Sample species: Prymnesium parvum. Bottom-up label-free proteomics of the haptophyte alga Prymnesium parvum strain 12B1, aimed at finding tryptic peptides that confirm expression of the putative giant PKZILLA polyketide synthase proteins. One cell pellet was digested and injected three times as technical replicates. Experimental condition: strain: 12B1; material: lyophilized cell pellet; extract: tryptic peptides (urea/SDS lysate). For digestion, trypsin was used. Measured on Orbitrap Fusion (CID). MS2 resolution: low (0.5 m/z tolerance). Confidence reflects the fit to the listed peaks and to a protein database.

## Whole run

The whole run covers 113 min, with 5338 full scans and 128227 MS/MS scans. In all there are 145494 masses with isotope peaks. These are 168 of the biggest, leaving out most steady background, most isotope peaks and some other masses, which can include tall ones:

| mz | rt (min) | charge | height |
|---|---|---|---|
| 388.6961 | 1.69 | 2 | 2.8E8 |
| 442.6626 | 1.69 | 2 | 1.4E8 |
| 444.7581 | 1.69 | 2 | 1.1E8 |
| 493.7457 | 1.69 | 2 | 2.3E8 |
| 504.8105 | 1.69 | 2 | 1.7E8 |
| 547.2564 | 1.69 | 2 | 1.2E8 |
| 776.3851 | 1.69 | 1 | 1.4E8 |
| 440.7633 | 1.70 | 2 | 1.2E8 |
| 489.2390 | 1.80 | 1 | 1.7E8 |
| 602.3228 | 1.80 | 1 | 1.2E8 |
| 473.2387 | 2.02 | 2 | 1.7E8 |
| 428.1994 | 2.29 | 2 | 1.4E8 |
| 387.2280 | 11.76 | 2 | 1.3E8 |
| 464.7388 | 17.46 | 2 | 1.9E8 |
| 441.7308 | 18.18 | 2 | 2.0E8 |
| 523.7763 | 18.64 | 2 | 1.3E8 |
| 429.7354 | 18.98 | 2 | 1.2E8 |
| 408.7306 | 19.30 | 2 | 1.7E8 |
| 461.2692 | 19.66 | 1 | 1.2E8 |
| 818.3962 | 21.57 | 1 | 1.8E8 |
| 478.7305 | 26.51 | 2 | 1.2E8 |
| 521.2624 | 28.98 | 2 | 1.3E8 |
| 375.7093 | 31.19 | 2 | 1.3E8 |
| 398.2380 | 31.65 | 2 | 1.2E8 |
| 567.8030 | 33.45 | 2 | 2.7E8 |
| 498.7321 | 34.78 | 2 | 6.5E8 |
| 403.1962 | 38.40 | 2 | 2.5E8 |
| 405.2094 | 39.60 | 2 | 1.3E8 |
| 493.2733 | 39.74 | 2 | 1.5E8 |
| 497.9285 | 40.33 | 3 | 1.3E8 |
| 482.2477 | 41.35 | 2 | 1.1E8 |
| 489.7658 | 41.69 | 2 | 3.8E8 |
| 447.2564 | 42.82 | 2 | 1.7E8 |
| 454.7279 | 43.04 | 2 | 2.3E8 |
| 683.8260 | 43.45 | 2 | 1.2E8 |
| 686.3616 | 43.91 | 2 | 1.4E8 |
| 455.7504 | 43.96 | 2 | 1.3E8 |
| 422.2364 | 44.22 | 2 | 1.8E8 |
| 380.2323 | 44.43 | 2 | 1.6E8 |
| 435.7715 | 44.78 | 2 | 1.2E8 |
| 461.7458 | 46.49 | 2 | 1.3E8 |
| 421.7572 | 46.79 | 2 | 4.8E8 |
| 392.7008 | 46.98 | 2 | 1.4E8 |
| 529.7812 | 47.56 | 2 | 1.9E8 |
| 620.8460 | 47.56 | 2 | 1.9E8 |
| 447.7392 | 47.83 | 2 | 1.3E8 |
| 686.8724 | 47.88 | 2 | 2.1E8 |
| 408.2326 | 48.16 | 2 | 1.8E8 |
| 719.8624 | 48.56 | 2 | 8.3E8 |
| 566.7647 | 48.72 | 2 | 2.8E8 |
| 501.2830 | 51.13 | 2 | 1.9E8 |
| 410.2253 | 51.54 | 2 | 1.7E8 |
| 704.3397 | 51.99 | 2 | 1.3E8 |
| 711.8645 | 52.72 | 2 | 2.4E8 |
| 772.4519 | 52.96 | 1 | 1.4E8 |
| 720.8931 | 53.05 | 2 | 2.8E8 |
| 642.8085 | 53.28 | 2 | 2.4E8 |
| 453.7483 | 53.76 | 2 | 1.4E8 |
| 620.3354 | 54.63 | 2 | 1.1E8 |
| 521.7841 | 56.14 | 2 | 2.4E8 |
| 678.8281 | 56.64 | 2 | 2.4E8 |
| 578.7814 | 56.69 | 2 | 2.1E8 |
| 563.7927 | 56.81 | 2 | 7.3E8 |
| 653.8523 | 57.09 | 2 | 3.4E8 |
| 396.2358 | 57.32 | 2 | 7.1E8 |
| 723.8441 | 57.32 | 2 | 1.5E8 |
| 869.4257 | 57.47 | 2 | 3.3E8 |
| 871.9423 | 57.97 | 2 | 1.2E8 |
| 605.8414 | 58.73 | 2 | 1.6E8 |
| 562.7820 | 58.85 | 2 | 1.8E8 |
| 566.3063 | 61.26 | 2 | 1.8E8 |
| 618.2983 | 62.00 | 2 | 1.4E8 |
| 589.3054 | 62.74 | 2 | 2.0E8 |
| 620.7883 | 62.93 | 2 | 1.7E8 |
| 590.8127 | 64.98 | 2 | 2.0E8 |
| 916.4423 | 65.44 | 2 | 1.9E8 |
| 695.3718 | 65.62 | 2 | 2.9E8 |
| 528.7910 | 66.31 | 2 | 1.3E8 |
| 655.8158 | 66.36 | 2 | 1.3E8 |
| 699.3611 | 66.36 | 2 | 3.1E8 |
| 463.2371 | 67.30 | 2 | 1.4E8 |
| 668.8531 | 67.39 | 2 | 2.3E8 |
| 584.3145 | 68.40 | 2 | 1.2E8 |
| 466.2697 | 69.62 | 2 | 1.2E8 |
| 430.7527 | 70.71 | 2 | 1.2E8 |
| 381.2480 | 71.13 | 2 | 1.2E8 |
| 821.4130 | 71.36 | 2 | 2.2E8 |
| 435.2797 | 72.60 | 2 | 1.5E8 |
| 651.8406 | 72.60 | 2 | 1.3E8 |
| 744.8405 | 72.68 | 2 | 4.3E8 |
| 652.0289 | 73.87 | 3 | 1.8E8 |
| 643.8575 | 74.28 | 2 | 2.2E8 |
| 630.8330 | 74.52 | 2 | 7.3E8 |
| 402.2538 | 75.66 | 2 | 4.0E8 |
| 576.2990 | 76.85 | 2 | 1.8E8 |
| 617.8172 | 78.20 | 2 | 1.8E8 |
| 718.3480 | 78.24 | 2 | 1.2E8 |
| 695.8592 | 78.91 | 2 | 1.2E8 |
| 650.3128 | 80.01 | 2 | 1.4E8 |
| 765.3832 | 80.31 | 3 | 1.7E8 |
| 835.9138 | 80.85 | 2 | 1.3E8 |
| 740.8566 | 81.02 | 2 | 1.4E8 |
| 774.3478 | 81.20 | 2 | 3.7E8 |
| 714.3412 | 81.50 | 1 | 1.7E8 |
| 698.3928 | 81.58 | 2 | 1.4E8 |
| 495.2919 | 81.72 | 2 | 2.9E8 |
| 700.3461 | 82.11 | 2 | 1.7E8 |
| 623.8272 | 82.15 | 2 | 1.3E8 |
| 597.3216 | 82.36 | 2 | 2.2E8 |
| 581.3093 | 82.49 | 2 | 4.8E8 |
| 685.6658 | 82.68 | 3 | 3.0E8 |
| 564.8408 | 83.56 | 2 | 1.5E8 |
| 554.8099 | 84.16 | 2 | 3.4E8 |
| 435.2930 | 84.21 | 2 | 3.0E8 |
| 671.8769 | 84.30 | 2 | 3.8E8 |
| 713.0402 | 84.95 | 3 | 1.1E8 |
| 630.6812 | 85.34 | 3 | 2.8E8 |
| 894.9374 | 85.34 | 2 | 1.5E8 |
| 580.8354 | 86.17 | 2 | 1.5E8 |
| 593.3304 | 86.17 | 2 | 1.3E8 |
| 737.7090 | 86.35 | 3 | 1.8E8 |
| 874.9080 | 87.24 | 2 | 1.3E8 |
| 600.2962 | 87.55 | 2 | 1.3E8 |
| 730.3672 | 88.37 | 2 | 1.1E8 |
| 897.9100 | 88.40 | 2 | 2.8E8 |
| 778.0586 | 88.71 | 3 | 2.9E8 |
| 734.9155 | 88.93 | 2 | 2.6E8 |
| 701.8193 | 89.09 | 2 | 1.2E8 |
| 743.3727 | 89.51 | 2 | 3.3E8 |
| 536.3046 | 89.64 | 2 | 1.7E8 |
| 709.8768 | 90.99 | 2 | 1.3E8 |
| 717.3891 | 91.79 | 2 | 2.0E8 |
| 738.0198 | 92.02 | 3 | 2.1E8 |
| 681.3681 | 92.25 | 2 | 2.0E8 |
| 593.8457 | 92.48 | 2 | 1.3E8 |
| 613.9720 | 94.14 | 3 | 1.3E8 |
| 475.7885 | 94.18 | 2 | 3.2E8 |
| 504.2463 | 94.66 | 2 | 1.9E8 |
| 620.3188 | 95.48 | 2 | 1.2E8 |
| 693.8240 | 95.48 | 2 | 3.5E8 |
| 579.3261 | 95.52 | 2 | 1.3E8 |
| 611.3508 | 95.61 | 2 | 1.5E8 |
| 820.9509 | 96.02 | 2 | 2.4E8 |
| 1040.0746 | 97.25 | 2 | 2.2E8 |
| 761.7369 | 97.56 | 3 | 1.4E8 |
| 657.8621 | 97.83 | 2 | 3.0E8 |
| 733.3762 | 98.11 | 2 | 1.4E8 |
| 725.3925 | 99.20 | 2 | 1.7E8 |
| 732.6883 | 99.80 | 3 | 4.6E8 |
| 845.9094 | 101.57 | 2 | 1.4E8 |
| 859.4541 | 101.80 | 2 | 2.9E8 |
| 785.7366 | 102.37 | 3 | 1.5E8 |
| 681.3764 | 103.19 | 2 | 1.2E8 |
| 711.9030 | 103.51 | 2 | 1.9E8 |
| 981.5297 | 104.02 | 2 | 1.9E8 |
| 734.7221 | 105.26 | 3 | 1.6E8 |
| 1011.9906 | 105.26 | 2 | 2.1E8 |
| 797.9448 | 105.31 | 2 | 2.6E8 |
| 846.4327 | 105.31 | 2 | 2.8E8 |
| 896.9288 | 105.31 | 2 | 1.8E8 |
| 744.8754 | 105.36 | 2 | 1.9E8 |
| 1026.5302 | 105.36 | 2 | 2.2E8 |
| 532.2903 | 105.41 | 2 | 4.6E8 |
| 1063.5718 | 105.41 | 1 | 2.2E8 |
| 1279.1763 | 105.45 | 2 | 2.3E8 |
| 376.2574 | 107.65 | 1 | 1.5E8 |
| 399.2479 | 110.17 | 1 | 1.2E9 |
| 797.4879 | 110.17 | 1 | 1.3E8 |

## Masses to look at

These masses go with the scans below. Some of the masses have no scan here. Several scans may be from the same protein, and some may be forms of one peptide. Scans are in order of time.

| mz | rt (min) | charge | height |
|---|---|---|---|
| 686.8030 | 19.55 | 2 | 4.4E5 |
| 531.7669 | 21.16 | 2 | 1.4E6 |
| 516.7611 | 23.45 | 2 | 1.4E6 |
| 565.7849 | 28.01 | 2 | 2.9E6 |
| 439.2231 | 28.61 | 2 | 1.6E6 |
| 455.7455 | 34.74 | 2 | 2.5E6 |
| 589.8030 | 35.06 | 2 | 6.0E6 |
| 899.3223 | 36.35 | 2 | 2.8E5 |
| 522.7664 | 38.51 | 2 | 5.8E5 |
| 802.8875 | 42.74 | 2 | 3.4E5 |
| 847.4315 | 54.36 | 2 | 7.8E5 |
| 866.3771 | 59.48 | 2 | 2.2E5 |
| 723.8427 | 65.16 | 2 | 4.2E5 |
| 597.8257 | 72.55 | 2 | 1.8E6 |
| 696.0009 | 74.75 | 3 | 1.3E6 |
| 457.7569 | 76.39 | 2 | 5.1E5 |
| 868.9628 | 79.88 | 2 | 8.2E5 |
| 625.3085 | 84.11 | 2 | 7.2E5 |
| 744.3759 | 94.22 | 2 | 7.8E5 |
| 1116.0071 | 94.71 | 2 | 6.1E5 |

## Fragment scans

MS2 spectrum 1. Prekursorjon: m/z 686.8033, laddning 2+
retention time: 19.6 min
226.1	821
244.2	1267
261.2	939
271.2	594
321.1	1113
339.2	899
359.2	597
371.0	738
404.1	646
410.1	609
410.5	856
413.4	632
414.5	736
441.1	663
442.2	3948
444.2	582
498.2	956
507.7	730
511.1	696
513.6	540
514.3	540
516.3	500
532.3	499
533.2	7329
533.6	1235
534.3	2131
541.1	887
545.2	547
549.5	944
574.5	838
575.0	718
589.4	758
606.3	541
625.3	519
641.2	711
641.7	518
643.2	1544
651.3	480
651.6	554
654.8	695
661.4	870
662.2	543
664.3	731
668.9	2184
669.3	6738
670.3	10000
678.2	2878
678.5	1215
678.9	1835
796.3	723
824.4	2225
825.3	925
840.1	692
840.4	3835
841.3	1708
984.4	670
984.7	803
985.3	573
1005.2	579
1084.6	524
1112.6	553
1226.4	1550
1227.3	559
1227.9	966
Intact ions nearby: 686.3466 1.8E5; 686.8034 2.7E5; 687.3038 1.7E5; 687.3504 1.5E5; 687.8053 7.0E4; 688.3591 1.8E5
Proposed sequence: RFNDQYC[Carbamidomethyl]QNK
Posterior probability: 99%
Not ruled out: none
From: tryptophan--tRNA ligase (AB1Y20_019789, A0AB34JVY8)
Explained peaks: y2-NH3 244.2; y2 261.2; b4-NH3 516.3; y4-NH3 532.3; b4 533.2; y4 549.5; b5-H2O 643.2; b5 661.4; b6 824.4; b6 M+1 825.3; y6 840.4; y6 M+1 841.3; b7 984.4; b8 1112.6; b9 1226.4; b9 M+1 1227.3

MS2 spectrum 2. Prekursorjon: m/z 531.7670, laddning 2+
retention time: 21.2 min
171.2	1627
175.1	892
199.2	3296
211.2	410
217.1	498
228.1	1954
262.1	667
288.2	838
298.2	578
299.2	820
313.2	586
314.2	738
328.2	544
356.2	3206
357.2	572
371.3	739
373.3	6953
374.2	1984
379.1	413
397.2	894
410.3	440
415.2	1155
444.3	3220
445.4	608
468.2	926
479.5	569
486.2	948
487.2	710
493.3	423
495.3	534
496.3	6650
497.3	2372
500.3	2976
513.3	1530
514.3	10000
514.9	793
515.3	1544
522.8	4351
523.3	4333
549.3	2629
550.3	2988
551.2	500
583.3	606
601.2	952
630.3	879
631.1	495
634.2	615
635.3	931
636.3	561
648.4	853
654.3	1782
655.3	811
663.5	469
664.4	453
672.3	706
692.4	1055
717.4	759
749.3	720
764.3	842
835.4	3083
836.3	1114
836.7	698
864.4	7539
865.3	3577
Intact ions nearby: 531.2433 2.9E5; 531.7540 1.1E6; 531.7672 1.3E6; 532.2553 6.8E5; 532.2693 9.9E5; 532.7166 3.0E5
Proposed sequence: VVDTVGTEDK
Posterior probability: 99%
Not ruled out: none
From: ATP-dependent RNA helicase (AB1Y20_021998, A0AB34JFV0)
Explained peaks: a2 171.2; b2 199.2; y2 262.1; b3 314.2; b4-H2O 397.2; b4 415.2; b5-H2O 496.3; b5-H2O M+1 497.3; b5 514.3; precursor-H2O^2 522.8; y5 549.3; y6-H2O 630.3; y6 648.4; b7-H2O 654.3; b7-H2O M+1 655.3; b7 672.3; y7 749.3; y8 864.4; y8 M+1 865.3

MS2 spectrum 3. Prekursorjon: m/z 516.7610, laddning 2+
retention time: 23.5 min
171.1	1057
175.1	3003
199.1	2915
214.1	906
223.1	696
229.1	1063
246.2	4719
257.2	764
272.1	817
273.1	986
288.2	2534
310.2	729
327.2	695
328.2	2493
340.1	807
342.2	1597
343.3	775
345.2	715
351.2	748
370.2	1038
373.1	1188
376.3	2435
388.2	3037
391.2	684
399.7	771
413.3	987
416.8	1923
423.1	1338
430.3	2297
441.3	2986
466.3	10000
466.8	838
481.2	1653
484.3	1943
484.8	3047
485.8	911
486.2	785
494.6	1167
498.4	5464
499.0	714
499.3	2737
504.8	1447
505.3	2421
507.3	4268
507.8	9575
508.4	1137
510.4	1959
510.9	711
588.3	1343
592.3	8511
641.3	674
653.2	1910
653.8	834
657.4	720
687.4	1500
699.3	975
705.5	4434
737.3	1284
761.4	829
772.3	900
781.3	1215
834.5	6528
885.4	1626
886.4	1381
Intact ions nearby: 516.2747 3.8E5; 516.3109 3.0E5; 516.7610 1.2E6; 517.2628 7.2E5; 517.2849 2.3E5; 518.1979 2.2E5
Proposed sequence: TPELSETQK
Posterior probability: 99%
Not ruled out: none
From: Myb-like domain-containing protein (AB1Y20_009535, A0AB34K6S5)
Explained peaks: a2 171.1; b2 199.1; y2-H2O 257.2; b3-H2O 310.2; b3 328.2; y3 376.3; a4 413.3; b4 441.3; y8^2 466.3; y4 505.3; precursor-H2O^2 507.8; b5-H2O 510.4; y5 592.3; b6 657.4; y6-H2O 687.4; y6 705.5; y7 834.5

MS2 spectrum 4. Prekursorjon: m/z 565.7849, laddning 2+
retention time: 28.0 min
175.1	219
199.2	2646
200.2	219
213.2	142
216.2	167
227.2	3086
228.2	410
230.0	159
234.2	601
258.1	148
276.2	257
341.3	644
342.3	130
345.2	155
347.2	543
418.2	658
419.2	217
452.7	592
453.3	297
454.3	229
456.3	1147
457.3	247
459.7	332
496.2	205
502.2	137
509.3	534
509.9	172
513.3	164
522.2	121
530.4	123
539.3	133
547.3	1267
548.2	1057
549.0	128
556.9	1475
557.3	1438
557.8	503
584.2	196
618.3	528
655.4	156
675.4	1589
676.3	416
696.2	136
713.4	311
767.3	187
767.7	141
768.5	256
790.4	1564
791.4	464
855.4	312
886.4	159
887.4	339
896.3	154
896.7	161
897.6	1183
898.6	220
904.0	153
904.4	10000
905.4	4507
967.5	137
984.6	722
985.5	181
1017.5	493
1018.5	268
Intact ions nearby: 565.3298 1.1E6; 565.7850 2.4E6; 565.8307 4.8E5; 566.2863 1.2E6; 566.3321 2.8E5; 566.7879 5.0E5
Proposed sequence: ILNDGAEAAEK
Posterior probability: 99%
Not ruled out: none
From: tryptophan--tRNA ligase (AB1Y20_019789, A0AB34JVY8)
Explained peaks: a2 199.2; b2 227.2; y2 276.2; b3 341.3; y3 347.2; y4 418.2; y4 M+1 419.2; y9^2 452.7; b4 456.3; b4 M+1 457.3; y10^2 509.3; b5 513.3; y5 547.3; precursor-H2O^2 556.9; y6 618.3; y7 675.4; y7 M+1 676.3; b7 713.4; y8 790.4; y8 M+1 791.4; b9 855.4; y9-NH3 887.4; y9 904.4; y9 M+1 905.4; b10 984.6; b10 M+1 985.5; y10 1017.5; y10 M+1 1018.5

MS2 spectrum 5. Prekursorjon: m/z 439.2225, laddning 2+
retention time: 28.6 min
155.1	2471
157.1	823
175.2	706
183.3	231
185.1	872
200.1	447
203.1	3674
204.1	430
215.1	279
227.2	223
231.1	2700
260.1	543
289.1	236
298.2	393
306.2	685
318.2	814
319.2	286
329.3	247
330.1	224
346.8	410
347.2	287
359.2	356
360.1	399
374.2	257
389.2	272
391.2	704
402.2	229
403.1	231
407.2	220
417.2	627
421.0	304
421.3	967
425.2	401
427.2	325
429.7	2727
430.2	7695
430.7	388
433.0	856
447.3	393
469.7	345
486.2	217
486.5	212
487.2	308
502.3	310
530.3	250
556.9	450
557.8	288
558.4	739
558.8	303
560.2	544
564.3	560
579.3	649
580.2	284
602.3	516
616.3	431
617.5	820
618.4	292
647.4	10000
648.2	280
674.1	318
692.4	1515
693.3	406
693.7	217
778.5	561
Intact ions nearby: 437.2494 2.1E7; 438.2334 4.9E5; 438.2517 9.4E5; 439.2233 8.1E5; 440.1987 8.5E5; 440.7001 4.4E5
Proposed sequence: VMSLQDGK
Posterior probability: 99%
Not ruled out: none
From: tryptophan--tRNA ligase (AB1Y20_019789, A0AB34JVY8)
Explained peaks: a2 203.1; b2 231.1; b3 318.2; y3 319.2; precursor-H2O^2 430.2; y4 447.3; y6 647.4; y6 M+1 648.2; y7 778.5

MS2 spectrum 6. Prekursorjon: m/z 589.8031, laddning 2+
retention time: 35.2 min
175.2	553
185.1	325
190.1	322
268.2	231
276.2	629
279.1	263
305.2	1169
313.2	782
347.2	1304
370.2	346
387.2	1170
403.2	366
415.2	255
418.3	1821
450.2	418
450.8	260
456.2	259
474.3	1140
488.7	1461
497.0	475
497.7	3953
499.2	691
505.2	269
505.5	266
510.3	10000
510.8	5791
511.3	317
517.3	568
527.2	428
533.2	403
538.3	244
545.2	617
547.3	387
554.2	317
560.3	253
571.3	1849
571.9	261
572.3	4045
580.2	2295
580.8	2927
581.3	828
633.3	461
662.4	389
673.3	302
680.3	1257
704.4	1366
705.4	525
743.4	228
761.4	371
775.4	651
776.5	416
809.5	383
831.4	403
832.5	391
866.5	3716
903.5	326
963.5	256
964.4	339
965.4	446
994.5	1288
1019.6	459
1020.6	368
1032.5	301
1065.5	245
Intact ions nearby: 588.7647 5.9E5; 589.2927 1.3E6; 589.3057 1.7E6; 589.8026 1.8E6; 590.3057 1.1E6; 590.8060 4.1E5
Proposed sequence: LAQGEYVAAEK
Posterior probability: 99%
Not ruled out: none
From: AMP-dependent synthetase/ligase domain-containing protein (AB1Y20_004084, A0AB34J8N2)
Explained peaks: b2 185.1; y2 276.2; b3 313.2; y3 347.2; b4 370.2; y4 418.3; y9-H2O^2 488.7; y9^2 497.7; b5 499.2; y5 517.3; precursor-H2O^2 580.8; y6 680.3; b7-H2O 743.4; b7 761.4; y7 809.5; b8 832.5; y8 866.5; b9 903.5; y9 994.5; b10 1032.5; y10 1065.5

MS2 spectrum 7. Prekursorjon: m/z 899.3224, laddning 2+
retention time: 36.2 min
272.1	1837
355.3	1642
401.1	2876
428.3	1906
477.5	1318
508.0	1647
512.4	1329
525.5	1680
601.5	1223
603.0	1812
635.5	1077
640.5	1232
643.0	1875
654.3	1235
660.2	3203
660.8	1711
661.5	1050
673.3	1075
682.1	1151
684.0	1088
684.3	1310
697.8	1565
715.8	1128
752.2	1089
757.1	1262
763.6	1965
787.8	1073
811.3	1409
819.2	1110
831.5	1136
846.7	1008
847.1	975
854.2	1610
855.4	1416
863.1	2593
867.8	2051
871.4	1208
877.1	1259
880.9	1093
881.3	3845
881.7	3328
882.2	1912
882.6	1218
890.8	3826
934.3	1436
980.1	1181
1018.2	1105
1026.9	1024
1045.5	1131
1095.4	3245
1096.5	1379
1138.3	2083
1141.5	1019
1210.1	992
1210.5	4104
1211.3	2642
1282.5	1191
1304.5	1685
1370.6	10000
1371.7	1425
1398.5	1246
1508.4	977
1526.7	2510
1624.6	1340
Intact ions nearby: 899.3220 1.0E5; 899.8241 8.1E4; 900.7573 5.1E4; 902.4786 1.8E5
Proposed sequence: VGDGVC[Carbamidomethyl]DC[Carbamidomethyl]C[Carbamidomethyl]DGSDEPR
Posterior probability: 99%
Not ruled out: none
From: Glucosidase 2 subunit beta (AB1Y20_011864, A0AB34IKM1)
Explained peaks: b3 or y2 272.1; y3 401.1; b5 428.3; y6 660.2; precursor-H2O^2 890.8; y9 1095.4; y9 M+1 1096.5; b10 1138.3; y10 1210.5; y10 M+1 1211.3; b12 1282.5; y11 1370.6; y11 M+1 1371.7; b14-H2O or y13-H2O 1508.4; y13 or b14 1526.7; y14-NH3 1624.6

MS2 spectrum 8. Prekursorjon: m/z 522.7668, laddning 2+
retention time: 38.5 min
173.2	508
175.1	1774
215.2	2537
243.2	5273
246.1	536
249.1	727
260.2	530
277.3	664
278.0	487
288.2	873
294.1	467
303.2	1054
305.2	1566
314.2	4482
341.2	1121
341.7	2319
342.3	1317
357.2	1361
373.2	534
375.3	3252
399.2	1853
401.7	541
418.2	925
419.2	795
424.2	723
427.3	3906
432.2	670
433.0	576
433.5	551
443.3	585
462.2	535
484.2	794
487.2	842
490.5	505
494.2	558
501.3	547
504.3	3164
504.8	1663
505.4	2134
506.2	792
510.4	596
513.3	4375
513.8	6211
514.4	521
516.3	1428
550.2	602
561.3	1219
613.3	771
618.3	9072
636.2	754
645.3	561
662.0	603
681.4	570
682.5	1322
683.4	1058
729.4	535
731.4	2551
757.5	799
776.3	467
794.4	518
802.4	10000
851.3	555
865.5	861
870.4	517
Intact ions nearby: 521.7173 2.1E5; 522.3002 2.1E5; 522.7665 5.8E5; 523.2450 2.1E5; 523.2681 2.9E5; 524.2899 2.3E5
Proposed sequence: LEALGEEGAR
Posterior probability: 99%
Not ruled out: none
From: Glucosidase 2 subunit beta (AB1Y20_011864, A0AB34IKM1)
Explained peaks: y1 175.1; a2 215.2; b2 243.2; y2 246.1; y3 303.2; b3 314.2; y7-H2O^2 357.2; a4 399.2; y8^2 401.7; b4 427.3; y4 432.2; b5 484.2; precursor-H2O^2 513.8; y5 561.3; b6 613.3; y6 618.3; y7 731.4; y8 802.4; b9 870.4

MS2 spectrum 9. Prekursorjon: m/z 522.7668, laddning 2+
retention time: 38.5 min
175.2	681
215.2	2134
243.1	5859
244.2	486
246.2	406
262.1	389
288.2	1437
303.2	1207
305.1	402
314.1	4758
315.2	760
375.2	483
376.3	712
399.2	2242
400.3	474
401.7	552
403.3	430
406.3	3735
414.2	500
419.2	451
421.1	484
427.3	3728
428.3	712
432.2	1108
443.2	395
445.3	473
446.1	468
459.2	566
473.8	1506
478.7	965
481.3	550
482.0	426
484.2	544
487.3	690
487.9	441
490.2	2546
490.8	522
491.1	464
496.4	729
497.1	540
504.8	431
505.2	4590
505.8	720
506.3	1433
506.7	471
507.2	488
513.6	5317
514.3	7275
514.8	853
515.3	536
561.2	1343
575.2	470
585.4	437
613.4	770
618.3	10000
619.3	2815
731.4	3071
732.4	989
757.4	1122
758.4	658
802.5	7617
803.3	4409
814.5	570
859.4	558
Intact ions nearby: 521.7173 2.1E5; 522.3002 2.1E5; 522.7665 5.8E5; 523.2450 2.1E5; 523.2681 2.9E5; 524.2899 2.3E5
The same precursor as scan 8 and at about the same time. Shared peaks include that scan's y2, y3, y4, y5, y6, y7, y8 and y8^2.
Proposed sequence: LEALGEEGAR
Posterior probability: 99%
Not ruled out: none
From: Glucosidase 2 subunit beta (AB1Y20_011864, A0AB34IKM1)
Explained peaks: y1 175.2; a2 215.2; b2 243.1; y2 246.2; y3 303.2; b3 314.1; a4 399.2; y8^2 401.7; y4-H2O 414.2; b4 427.3; b4 M+1 428.3; y4 432.2; b5 484.2; precursor-H2O^2 513.6; y5 561.2; a6 585.4; b6 613.4; y6 618.3; y6 M+1 619.3; y7 731.4; y7 M+1 732.4; y8 802.5; y8 M+1 803.3

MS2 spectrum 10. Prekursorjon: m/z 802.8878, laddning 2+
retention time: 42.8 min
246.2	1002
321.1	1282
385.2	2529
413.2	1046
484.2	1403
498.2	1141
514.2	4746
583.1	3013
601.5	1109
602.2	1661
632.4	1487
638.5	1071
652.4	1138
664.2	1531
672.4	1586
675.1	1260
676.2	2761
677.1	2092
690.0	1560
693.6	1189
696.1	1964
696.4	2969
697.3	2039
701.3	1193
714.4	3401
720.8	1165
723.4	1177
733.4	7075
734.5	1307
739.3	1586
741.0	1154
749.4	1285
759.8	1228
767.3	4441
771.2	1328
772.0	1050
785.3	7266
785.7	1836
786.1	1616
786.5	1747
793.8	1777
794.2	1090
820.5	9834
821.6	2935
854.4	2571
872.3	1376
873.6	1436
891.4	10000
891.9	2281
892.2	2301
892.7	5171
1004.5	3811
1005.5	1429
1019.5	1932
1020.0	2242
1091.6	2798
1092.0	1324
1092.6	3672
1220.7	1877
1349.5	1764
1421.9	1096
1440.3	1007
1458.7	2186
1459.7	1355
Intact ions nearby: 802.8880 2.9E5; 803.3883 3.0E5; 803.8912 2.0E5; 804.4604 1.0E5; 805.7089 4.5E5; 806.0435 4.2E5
Proposed sequence: PSAEESIASGGGGTSAVK
Posterior probability: 99%
Not ruled out: none
From: tryptophan--tRNA ligase (AB1Y20_019789, A0AB34JVY8)
Explained peaks: y2 246.2; b4 385.2; b5 514.2; b7-H2O 696.4; b7 714.4; y9 733.4; y9 M+1 734.5; b8-H2O 767.3; b8 785.3; precursor-H2O^2 793.8; y10 820.5; y10 M+1 821.6; b9-H2O 854.4; y11 891.4; y12 1004.5; y12 M+1 1005.5; y13 1091.6; y14 1220.7; y15 1349.5; b17 1458.7; b17 M+1 1459.7

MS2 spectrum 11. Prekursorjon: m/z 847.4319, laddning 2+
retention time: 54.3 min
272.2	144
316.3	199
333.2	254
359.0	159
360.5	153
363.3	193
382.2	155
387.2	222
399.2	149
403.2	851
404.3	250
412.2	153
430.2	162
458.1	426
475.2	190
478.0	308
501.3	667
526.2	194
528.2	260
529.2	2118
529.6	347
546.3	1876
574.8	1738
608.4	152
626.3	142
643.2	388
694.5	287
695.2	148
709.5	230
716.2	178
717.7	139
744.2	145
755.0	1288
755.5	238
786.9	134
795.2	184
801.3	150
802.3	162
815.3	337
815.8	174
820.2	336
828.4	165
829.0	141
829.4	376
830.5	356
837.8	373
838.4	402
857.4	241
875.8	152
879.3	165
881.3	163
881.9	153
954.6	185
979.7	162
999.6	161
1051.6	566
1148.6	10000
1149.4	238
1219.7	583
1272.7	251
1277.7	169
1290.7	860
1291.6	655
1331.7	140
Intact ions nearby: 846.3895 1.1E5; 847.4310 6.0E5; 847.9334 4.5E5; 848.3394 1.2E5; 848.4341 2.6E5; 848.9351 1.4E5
Proposed sequence: NAFAAAPPPPPQTASTR
Posterior probability: 99%
Not ruled out: none
From: Vesicle transport protein (AB1Y20_009637, A0AB34K6G8)
Explained peaks: b3 333.2; b4-NH3 387.2; y9^2 478.0; b6-H2O 528.2; b6-NH3 529.2; b6 546.3; y11^2 574.8; y15^2 755.0; precursor-H2O^2 838.4; y8 857.4; y10 1051.6; y11 1148.6; y11 M+1 1149.4; y12 1219.7; y13-H2O 1272.7; y13 1290.7; y13 M+1 1291.6

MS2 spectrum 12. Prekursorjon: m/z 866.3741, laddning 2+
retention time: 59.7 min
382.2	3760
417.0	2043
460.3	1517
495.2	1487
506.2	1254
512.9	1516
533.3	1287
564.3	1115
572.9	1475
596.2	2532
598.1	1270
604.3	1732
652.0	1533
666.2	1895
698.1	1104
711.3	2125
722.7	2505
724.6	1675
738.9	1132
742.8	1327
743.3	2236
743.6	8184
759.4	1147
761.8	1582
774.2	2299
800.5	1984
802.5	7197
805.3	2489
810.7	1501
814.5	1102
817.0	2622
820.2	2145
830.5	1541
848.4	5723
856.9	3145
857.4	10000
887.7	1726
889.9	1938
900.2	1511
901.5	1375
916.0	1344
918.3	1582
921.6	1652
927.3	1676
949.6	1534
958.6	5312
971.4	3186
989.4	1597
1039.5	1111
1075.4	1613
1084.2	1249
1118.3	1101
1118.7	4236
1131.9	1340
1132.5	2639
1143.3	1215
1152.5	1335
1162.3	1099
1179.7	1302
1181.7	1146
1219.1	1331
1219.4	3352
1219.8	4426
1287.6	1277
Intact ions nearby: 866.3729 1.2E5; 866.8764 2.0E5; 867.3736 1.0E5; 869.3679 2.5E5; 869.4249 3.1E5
Proposed sequence: C[Pyro-carbamidomethyl]HTMTC[Carbamidomethyl]GSAPISAEVK
Posterior probability: 70%
Not ruled out: none
From: AMP-dependent synthetase/ligase domain-containing protein (AB1Y20_004084, A0AB34J8N2), if the peptide is right
Explained peaks: b3 382.2; b4-H2O 495.2; y5 533.3; b5-H2O 596.2; y7 743.6; b6 774.2; y8 814.5; precursor-H2O^2 857.4; y9 901.5; b8 918.3; y10 958.6; b9-H2O 971.4; b9 989.4; y11 1118.7; y12 1219.8

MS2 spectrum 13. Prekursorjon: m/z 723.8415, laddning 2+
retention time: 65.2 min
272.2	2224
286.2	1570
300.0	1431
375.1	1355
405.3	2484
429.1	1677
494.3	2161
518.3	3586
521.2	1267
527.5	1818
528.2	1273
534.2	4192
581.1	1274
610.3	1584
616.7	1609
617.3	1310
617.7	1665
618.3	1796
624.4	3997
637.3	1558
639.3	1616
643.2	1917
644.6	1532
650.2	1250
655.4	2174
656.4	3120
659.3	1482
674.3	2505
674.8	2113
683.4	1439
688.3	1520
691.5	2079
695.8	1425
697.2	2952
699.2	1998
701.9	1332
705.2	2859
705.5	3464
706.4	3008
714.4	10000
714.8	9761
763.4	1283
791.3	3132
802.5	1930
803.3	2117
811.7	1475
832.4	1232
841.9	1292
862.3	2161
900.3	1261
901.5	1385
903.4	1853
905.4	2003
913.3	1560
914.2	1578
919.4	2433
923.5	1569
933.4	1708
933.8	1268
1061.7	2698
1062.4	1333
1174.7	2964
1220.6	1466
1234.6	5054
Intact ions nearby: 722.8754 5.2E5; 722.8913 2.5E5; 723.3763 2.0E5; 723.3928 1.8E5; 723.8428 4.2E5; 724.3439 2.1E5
Proposed sequence: VIGEEQAWEETR
Posterior probability: 70%
Not ruled out: none
From: Histone deacetylase domain-containing protein (AB1Y20_022493, A0AB34JJ02), if the peptide is right
Explained peaks: y3 405.3; y4 534.2; b6-NH3 639.3; b6 656.4; y11^2 674.3; precursor-H2O^2 714.4; y6 791.3; b8 913.3; y7 919.4; y10 1234.6

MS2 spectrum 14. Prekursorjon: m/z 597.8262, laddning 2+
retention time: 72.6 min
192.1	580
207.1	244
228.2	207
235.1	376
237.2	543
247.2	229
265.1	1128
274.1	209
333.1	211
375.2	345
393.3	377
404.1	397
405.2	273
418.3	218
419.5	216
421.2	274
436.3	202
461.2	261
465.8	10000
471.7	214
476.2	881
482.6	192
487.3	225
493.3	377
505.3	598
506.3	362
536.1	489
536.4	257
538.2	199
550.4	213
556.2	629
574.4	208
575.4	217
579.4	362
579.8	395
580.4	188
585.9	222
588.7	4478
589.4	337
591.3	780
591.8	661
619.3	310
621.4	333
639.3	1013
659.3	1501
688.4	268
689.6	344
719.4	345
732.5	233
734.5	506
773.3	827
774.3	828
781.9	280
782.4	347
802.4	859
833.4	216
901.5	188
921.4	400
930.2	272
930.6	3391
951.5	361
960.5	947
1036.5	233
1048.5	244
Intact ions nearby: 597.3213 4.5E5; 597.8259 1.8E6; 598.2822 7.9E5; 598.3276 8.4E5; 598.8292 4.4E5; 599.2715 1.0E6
Proposed sequence: YTPVLQQAFK
Posterior probability: 98%
Not ruled out: none
From: ATP-dependent RNA helicase (AB1Y20_021998, A0AB34JFV0)
Explained peaks: a2 237.2; b2-H2O 247.2; b2 265.1; b4 461.2; y8^2 465.8; y4-NH3 476.2; y4 493.3; b5 574.4; precursor-H2O^2 588.7; y5 621.4; y6 734.5; a7 802.4; y7 833.4; b8 901.5; y8 930.6; b9 1048.5

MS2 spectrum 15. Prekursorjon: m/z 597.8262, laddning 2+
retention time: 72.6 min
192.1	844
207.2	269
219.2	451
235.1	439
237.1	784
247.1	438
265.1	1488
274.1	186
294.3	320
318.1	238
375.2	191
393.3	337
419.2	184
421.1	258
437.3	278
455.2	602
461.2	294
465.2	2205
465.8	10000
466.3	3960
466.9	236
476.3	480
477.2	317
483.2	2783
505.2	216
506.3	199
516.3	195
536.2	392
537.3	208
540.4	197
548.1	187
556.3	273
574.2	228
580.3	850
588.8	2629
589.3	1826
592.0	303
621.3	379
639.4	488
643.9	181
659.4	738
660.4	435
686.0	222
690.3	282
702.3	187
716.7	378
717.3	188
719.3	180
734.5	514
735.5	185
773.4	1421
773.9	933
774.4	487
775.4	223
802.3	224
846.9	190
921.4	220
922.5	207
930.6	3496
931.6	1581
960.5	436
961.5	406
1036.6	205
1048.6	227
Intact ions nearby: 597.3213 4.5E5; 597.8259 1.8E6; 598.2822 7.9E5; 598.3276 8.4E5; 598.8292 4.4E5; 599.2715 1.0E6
Same precursor as scan 14 and at about the same time. The peaks in common include that scan's b2, b4, b9, y5, y6, y8 and y8^2.
Proposed sequence: YTPVLQQAFK
Posterior probability: 99%
Not ruled out: none
From: ATP-dependent RNA helicase (AB1Y20_021998, A0AB34JFV0)
Explained peaks: a2 237.1; b2-H2O 247.1; b2 265.1; y2 294.3; b4 461.2; y8^2 465.8; y4-NH3 476.3; b5-H2O 556.3; precursor-H2O^2 588.8; y5 621.3; y6 734.5; y6 M+1 735.5; y8 930.6; y8 M+1 931.6; b9 1048.6

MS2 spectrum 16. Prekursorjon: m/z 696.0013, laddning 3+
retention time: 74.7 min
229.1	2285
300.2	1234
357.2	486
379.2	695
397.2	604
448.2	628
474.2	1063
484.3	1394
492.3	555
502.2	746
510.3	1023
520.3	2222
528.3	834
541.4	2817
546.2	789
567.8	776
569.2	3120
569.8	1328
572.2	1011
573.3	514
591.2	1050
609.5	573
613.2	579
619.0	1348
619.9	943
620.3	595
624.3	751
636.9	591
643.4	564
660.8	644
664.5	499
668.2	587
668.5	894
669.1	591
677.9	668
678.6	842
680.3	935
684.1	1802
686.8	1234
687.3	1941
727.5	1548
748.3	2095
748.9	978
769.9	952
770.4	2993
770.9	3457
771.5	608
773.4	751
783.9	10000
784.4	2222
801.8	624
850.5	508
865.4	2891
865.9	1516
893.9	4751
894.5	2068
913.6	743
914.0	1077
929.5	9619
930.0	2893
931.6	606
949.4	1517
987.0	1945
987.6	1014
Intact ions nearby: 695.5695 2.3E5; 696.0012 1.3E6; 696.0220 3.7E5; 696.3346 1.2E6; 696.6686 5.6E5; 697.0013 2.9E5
Proposed sequence: LDAGYAC[Carbamidomethyl]VVGHESGEGPVLR
Posterior probability: 99%
Not ruled out: none
From: AMP-dependent synthetase/ligase domain-containing protein (AB1Y20_004084, A0AB34J8N2)
Explained peaks: b2 229.1; b3 300.2; b4 357.2; y4 484.3; a5 492.3; b5-H2O 502.2; b5 520.3; y5 541.4; y11^2 569.2; b11^2 572.2; b6 591.2; y12^2 619.0; b12^2 636.9; y13^2 668.5; b13^2 680.3; y7 727.5; y14^2 748.3; b15^2 773.4; y15^2 783.9; b16^2 801.8; y16^2 865.4; y17^2 893.9; y18^2 929.5; b9 949.4; y19^2 987.0

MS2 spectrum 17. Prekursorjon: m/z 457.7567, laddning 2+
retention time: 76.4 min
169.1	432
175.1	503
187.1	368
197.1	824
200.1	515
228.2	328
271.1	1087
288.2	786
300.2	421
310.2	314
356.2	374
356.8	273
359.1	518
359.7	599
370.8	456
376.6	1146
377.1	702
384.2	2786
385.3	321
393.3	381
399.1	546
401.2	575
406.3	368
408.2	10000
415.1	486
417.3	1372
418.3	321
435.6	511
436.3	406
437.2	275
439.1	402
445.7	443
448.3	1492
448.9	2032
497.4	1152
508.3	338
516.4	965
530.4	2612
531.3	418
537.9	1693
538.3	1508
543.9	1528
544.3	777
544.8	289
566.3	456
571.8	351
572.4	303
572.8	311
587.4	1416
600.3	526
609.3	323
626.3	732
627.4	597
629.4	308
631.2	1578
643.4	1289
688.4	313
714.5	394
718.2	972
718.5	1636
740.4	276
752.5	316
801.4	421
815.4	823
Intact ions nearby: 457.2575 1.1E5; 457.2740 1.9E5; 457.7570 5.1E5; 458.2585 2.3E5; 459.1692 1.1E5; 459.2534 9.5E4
Proposed sequence: VPMADLLR
Posterior probability: 99%
Not ruled out: none
From: Histone deacetylase domain-containing protein (AB1Y20_022493, A0AB34JJ02)
Explained peaks: a2 169.1; y1 175.1; b2 197.1; y2-NH3 271.1; y2 288.2; a3 300.2; b3-H2O 310.2; y3-NH3 384.2; y3-NH3 M+1 385.3; b4 399.1; y3 401.2; y7^2 408.2; precursor-H2O^2 448.9; y4 516.4; y5 587.4; b6-H2O 609.3; y6 718.5; b7 740.4; y7 815.4

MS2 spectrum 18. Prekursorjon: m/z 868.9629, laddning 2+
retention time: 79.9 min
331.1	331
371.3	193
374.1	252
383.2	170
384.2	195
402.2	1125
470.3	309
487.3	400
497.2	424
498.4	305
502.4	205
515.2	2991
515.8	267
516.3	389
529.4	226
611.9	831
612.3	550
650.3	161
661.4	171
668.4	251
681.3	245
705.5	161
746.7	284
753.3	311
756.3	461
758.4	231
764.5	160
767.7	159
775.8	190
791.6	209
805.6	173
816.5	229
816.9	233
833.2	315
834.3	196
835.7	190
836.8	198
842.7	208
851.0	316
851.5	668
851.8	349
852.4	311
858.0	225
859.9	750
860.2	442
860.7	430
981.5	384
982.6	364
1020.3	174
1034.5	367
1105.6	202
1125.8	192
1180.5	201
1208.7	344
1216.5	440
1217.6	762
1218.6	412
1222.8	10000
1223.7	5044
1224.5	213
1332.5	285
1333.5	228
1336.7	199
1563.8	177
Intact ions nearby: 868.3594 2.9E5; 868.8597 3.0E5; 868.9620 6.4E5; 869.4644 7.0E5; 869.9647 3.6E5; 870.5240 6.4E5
Proposed sequence: SDQAIPGSPQQVQLLR
Posterior probability: 99%
Not ruled out: none
From: Myb-like domain-containing protein (AB1Y20_009535, A0AB34K6S5)
Explained peaks: b3 331.1; a4 374.1; b4 402.2; a5 487.3; b5-H2O 497.2; b5 515.2; y4 529.4; y11^2 611.9; b6 612.3; y12^2 668.4; a12 1180.5; b12 1208.7; y11 1222.8; y11 M+1 1223.7; b13 1336.7

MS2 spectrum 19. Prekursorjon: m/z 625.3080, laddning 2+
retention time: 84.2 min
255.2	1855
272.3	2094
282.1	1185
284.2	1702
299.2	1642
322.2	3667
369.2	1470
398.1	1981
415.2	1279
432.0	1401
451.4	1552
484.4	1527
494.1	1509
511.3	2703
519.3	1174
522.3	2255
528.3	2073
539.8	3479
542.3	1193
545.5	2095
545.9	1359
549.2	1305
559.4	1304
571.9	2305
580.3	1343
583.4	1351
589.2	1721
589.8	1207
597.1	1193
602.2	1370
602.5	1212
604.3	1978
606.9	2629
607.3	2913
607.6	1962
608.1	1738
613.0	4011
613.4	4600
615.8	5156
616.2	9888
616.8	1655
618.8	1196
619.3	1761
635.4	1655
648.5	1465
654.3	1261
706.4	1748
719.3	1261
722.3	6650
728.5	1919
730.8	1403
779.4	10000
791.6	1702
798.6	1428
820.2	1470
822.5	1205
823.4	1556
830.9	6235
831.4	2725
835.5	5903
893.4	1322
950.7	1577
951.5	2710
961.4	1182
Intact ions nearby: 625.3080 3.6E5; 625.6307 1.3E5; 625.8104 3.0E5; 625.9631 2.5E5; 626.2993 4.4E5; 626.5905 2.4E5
Proposed sequence: NGDGALSLAEFR
Posterior probability: 99%
Not ruled out: none
From: 1-phosphatidylinositol-4-phosphate 5-kinase (AB1Y20_017122, A0AB34I968)
Explained peaks: y2 322.2; b5-NH3 398.1; b5 415.2; y3 451.4; b6-NH3 511.3; y4 522.3; b6 528.3; y10^2 539.8; precursor-H2O^2 616.2; y5 635.4; y6 722.3; b8 728.5; y7 835.5

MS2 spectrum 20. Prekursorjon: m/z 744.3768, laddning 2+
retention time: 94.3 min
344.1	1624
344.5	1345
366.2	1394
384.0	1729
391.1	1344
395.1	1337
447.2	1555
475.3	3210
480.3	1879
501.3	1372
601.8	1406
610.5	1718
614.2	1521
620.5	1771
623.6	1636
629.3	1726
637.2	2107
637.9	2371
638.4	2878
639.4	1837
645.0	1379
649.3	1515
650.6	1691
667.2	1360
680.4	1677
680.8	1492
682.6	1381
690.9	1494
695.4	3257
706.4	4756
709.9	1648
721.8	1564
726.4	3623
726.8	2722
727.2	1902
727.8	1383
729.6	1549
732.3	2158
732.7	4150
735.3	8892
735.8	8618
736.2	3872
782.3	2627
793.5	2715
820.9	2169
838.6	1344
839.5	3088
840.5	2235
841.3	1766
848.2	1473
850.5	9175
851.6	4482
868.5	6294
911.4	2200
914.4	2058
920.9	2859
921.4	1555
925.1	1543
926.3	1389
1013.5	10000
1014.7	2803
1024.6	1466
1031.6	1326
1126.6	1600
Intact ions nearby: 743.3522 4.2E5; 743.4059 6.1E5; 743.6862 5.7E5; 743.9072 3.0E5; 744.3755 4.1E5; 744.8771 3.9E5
Proposed sequence: LTFIYGSPETGFR
Posterior probability: 99%
Not ruled out: none
From: Uncharacterized protein (AB1Y20_000139, A0AB34K936)
Explained peaks: b3-H2O 344.1; a4 447.2; b4 475.3; y4 480.3; a5 610.5; b5 638.4; b6 695.4; y6 706.4; precursor-H2O^2 735.3; y7 793.5; y8 850.5; y8 M+1 851.6; y9 1013.5; y10 1126.6

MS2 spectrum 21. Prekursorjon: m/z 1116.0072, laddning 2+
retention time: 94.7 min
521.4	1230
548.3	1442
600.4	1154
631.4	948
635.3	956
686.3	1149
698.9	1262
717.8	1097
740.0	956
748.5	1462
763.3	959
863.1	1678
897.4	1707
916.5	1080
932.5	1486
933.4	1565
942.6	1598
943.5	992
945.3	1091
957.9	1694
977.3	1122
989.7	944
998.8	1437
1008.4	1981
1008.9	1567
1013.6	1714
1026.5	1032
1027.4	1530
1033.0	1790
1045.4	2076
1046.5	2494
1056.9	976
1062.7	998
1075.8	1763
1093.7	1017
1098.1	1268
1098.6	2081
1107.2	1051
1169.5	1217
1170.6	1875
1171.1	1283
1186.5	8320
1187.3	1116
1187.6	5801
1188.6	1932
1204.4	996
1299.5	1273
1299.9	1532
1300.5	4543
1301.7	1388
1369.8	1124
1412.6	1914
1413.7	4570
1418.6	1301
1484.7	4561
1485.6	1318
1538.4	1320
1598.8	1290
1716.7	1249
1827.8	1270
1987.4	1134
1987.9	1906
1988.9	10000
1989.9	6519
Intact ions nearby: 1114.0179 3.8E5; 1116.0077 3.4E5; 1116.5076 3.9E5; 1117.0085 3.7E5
Proposed sequence: SPGYDDIALIC[Carbamidomethyl]YTSGTTGDPK
Posterior probability: 90%
Not ruled out: none
From: AMP-dependent synthetase/ligase domain-containing protein (AB1Y20_004084, A0AB34J8N2)
Explained peaks: b6 635.3; b7 748.5; b9 932.5; y10-H2O 1008.4; y10 1026.5; b10-H2O 1027.4; b10 1045.4; precursor-H2O^2 1107.2; y11-NH3 1169.5; y11 1186.5; y12 1299.5; y13 1412.6; b19 1987.9; y18 1989.9

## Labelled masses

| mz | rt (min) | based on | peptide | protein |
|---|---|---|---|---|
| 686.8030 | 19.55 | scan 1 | RFNDQYC[Carbamidomethyl]QNK | tryptophan--tRNA ligase (A0AB34JVY8) |
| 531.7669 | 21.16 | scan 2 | VVDTVGTEDK | ATP-dependent RNA helicase (A0AB34JFV0) |
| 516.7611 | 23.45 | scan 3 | TPELSETQK | Myb-like domain-containing protein (A0AB34K6S5) |
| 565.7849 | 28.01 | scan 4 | ILNDGAEAAEK | tryptophan--tRNA ligase (A0AB34JVY8) |
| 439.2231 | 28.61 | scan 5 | VMSLQDGK | tryptophan--tRNA ligase (A0AB34JVY8) |
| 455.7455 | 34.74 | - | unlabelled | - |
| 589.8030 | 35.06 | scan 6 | LAQGEYVAAEK | AMP-dependent synthetase/ligase domain-containing protein (A0AB34J8N2) |
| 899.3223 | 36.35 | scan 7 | VGDGVC[Carbamidomethyl]DC[Carbamidomethyl]C[Carbamidomethyl]DGSDEPR | Glucosidase 2 subunit beta (A0AB34IKM1) |
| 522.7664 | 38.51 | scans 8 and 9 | LEALGEEGAR | Glucosidase 2 subunit beta (A0AB34IKM1) |
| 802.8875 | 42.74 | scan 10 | PSAEESIASGGGGTSAVK | tryptophan--tRNA ligase (A0AB34JVY8) |
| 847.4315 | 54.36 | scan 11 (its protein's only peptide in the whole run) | NAFAAAPPPPPQTASTR | Vesicle transport protein (A0AB34K6G8) (rests on one peptide) |
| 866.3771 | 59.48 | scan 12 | C[Pyro-carbamidomethyl]HTMTC[Carbamidomethyl]GSAPISAEVK (uncertain) | AMP-dependent synthetase/ligase domain-containing protein (A0AB34J8N2), if the peptide is right |
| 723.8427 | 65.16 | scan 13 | VIGEEQAWEETR (uncertain) | Histone deacetylase domain-containing protein (A0AB34JJ02), if the peptide is right |
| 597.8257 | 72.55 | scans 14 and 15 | YTPVLQQAFK | ATP-dependent RNA helicase (A0AB34JFV0) |
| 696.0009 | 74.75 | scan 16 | LDAGYAC[Carbamidomethyl]VVGHESGEGPVLR | AMP-dependent synthetase/ligase domain-containing protein (A0AB34J8N2) |
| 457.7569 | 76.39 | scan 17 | VPMADLLR | Histone deacetylase domain-containing protein (A0AB34JJ02) |
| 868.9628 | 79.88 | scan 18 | SDQAIPGSPQQVQLLR | Myb-like domain-containing protein (A0AB34K6S5) |
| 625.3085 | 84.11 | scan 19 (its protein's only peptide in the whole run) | NGDGALSLAEFR | 1-phosphatidylinositol-4-phosphate 5-kinase (A0AB34I968) (rests on one peptide) |
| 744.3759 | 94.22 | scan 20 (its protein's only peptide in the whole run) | LTFIYGSPETGFR | Uncharacterized protein (A0AB34K936) (rests on one peptide) |
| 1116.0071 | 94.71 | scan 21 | SPGYDDIALIC[Carbamidomethyl]YTSGTTGDPK | AMP-dependent synthetase/ligase domain-containing protein (A0AB34J8N2) |

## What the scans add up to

- Scans 1, 4, 5 and 10: 4 peptides of tryptophan--tRNA ligase (AB1Y20_019789, A0AB34JVY8). These scans cover residues 46-63, 251-260, 279-286 and 396-406 of its 432 residues.
- Scans 2, 14 and 15: 2 peptides of ATP-dependent RNA helicase (AB1Y20_021998, A0AB34JFV0). These scans cover residues 315-324 and 493-502 of its 618 residues.
- Scans 3 and 18: 2 peptides of Myb-like domain-containing protein (AB1Y20_009535, A0AB34K6S5). These scans cover residues 89-104 and 428-436 of its 618 residues.
- Scans 6, 16 and 21: 3 peptides of AMP-dependent synthetase/ligase domain-containing protein (AB1Y20_004084, A0AB34J8N2). These scans cover residues 9-28, 227-247 and 533-543 of its 679 residues. Scan 12 may belong here too.
- Scans 7, 8 and 9: 2 peptides of Glucosidase 2 subunit beta (AB1Y20_011864, A0AB34IKM1). These scans cover residues 82-97 and 192-201 of its 530 residues.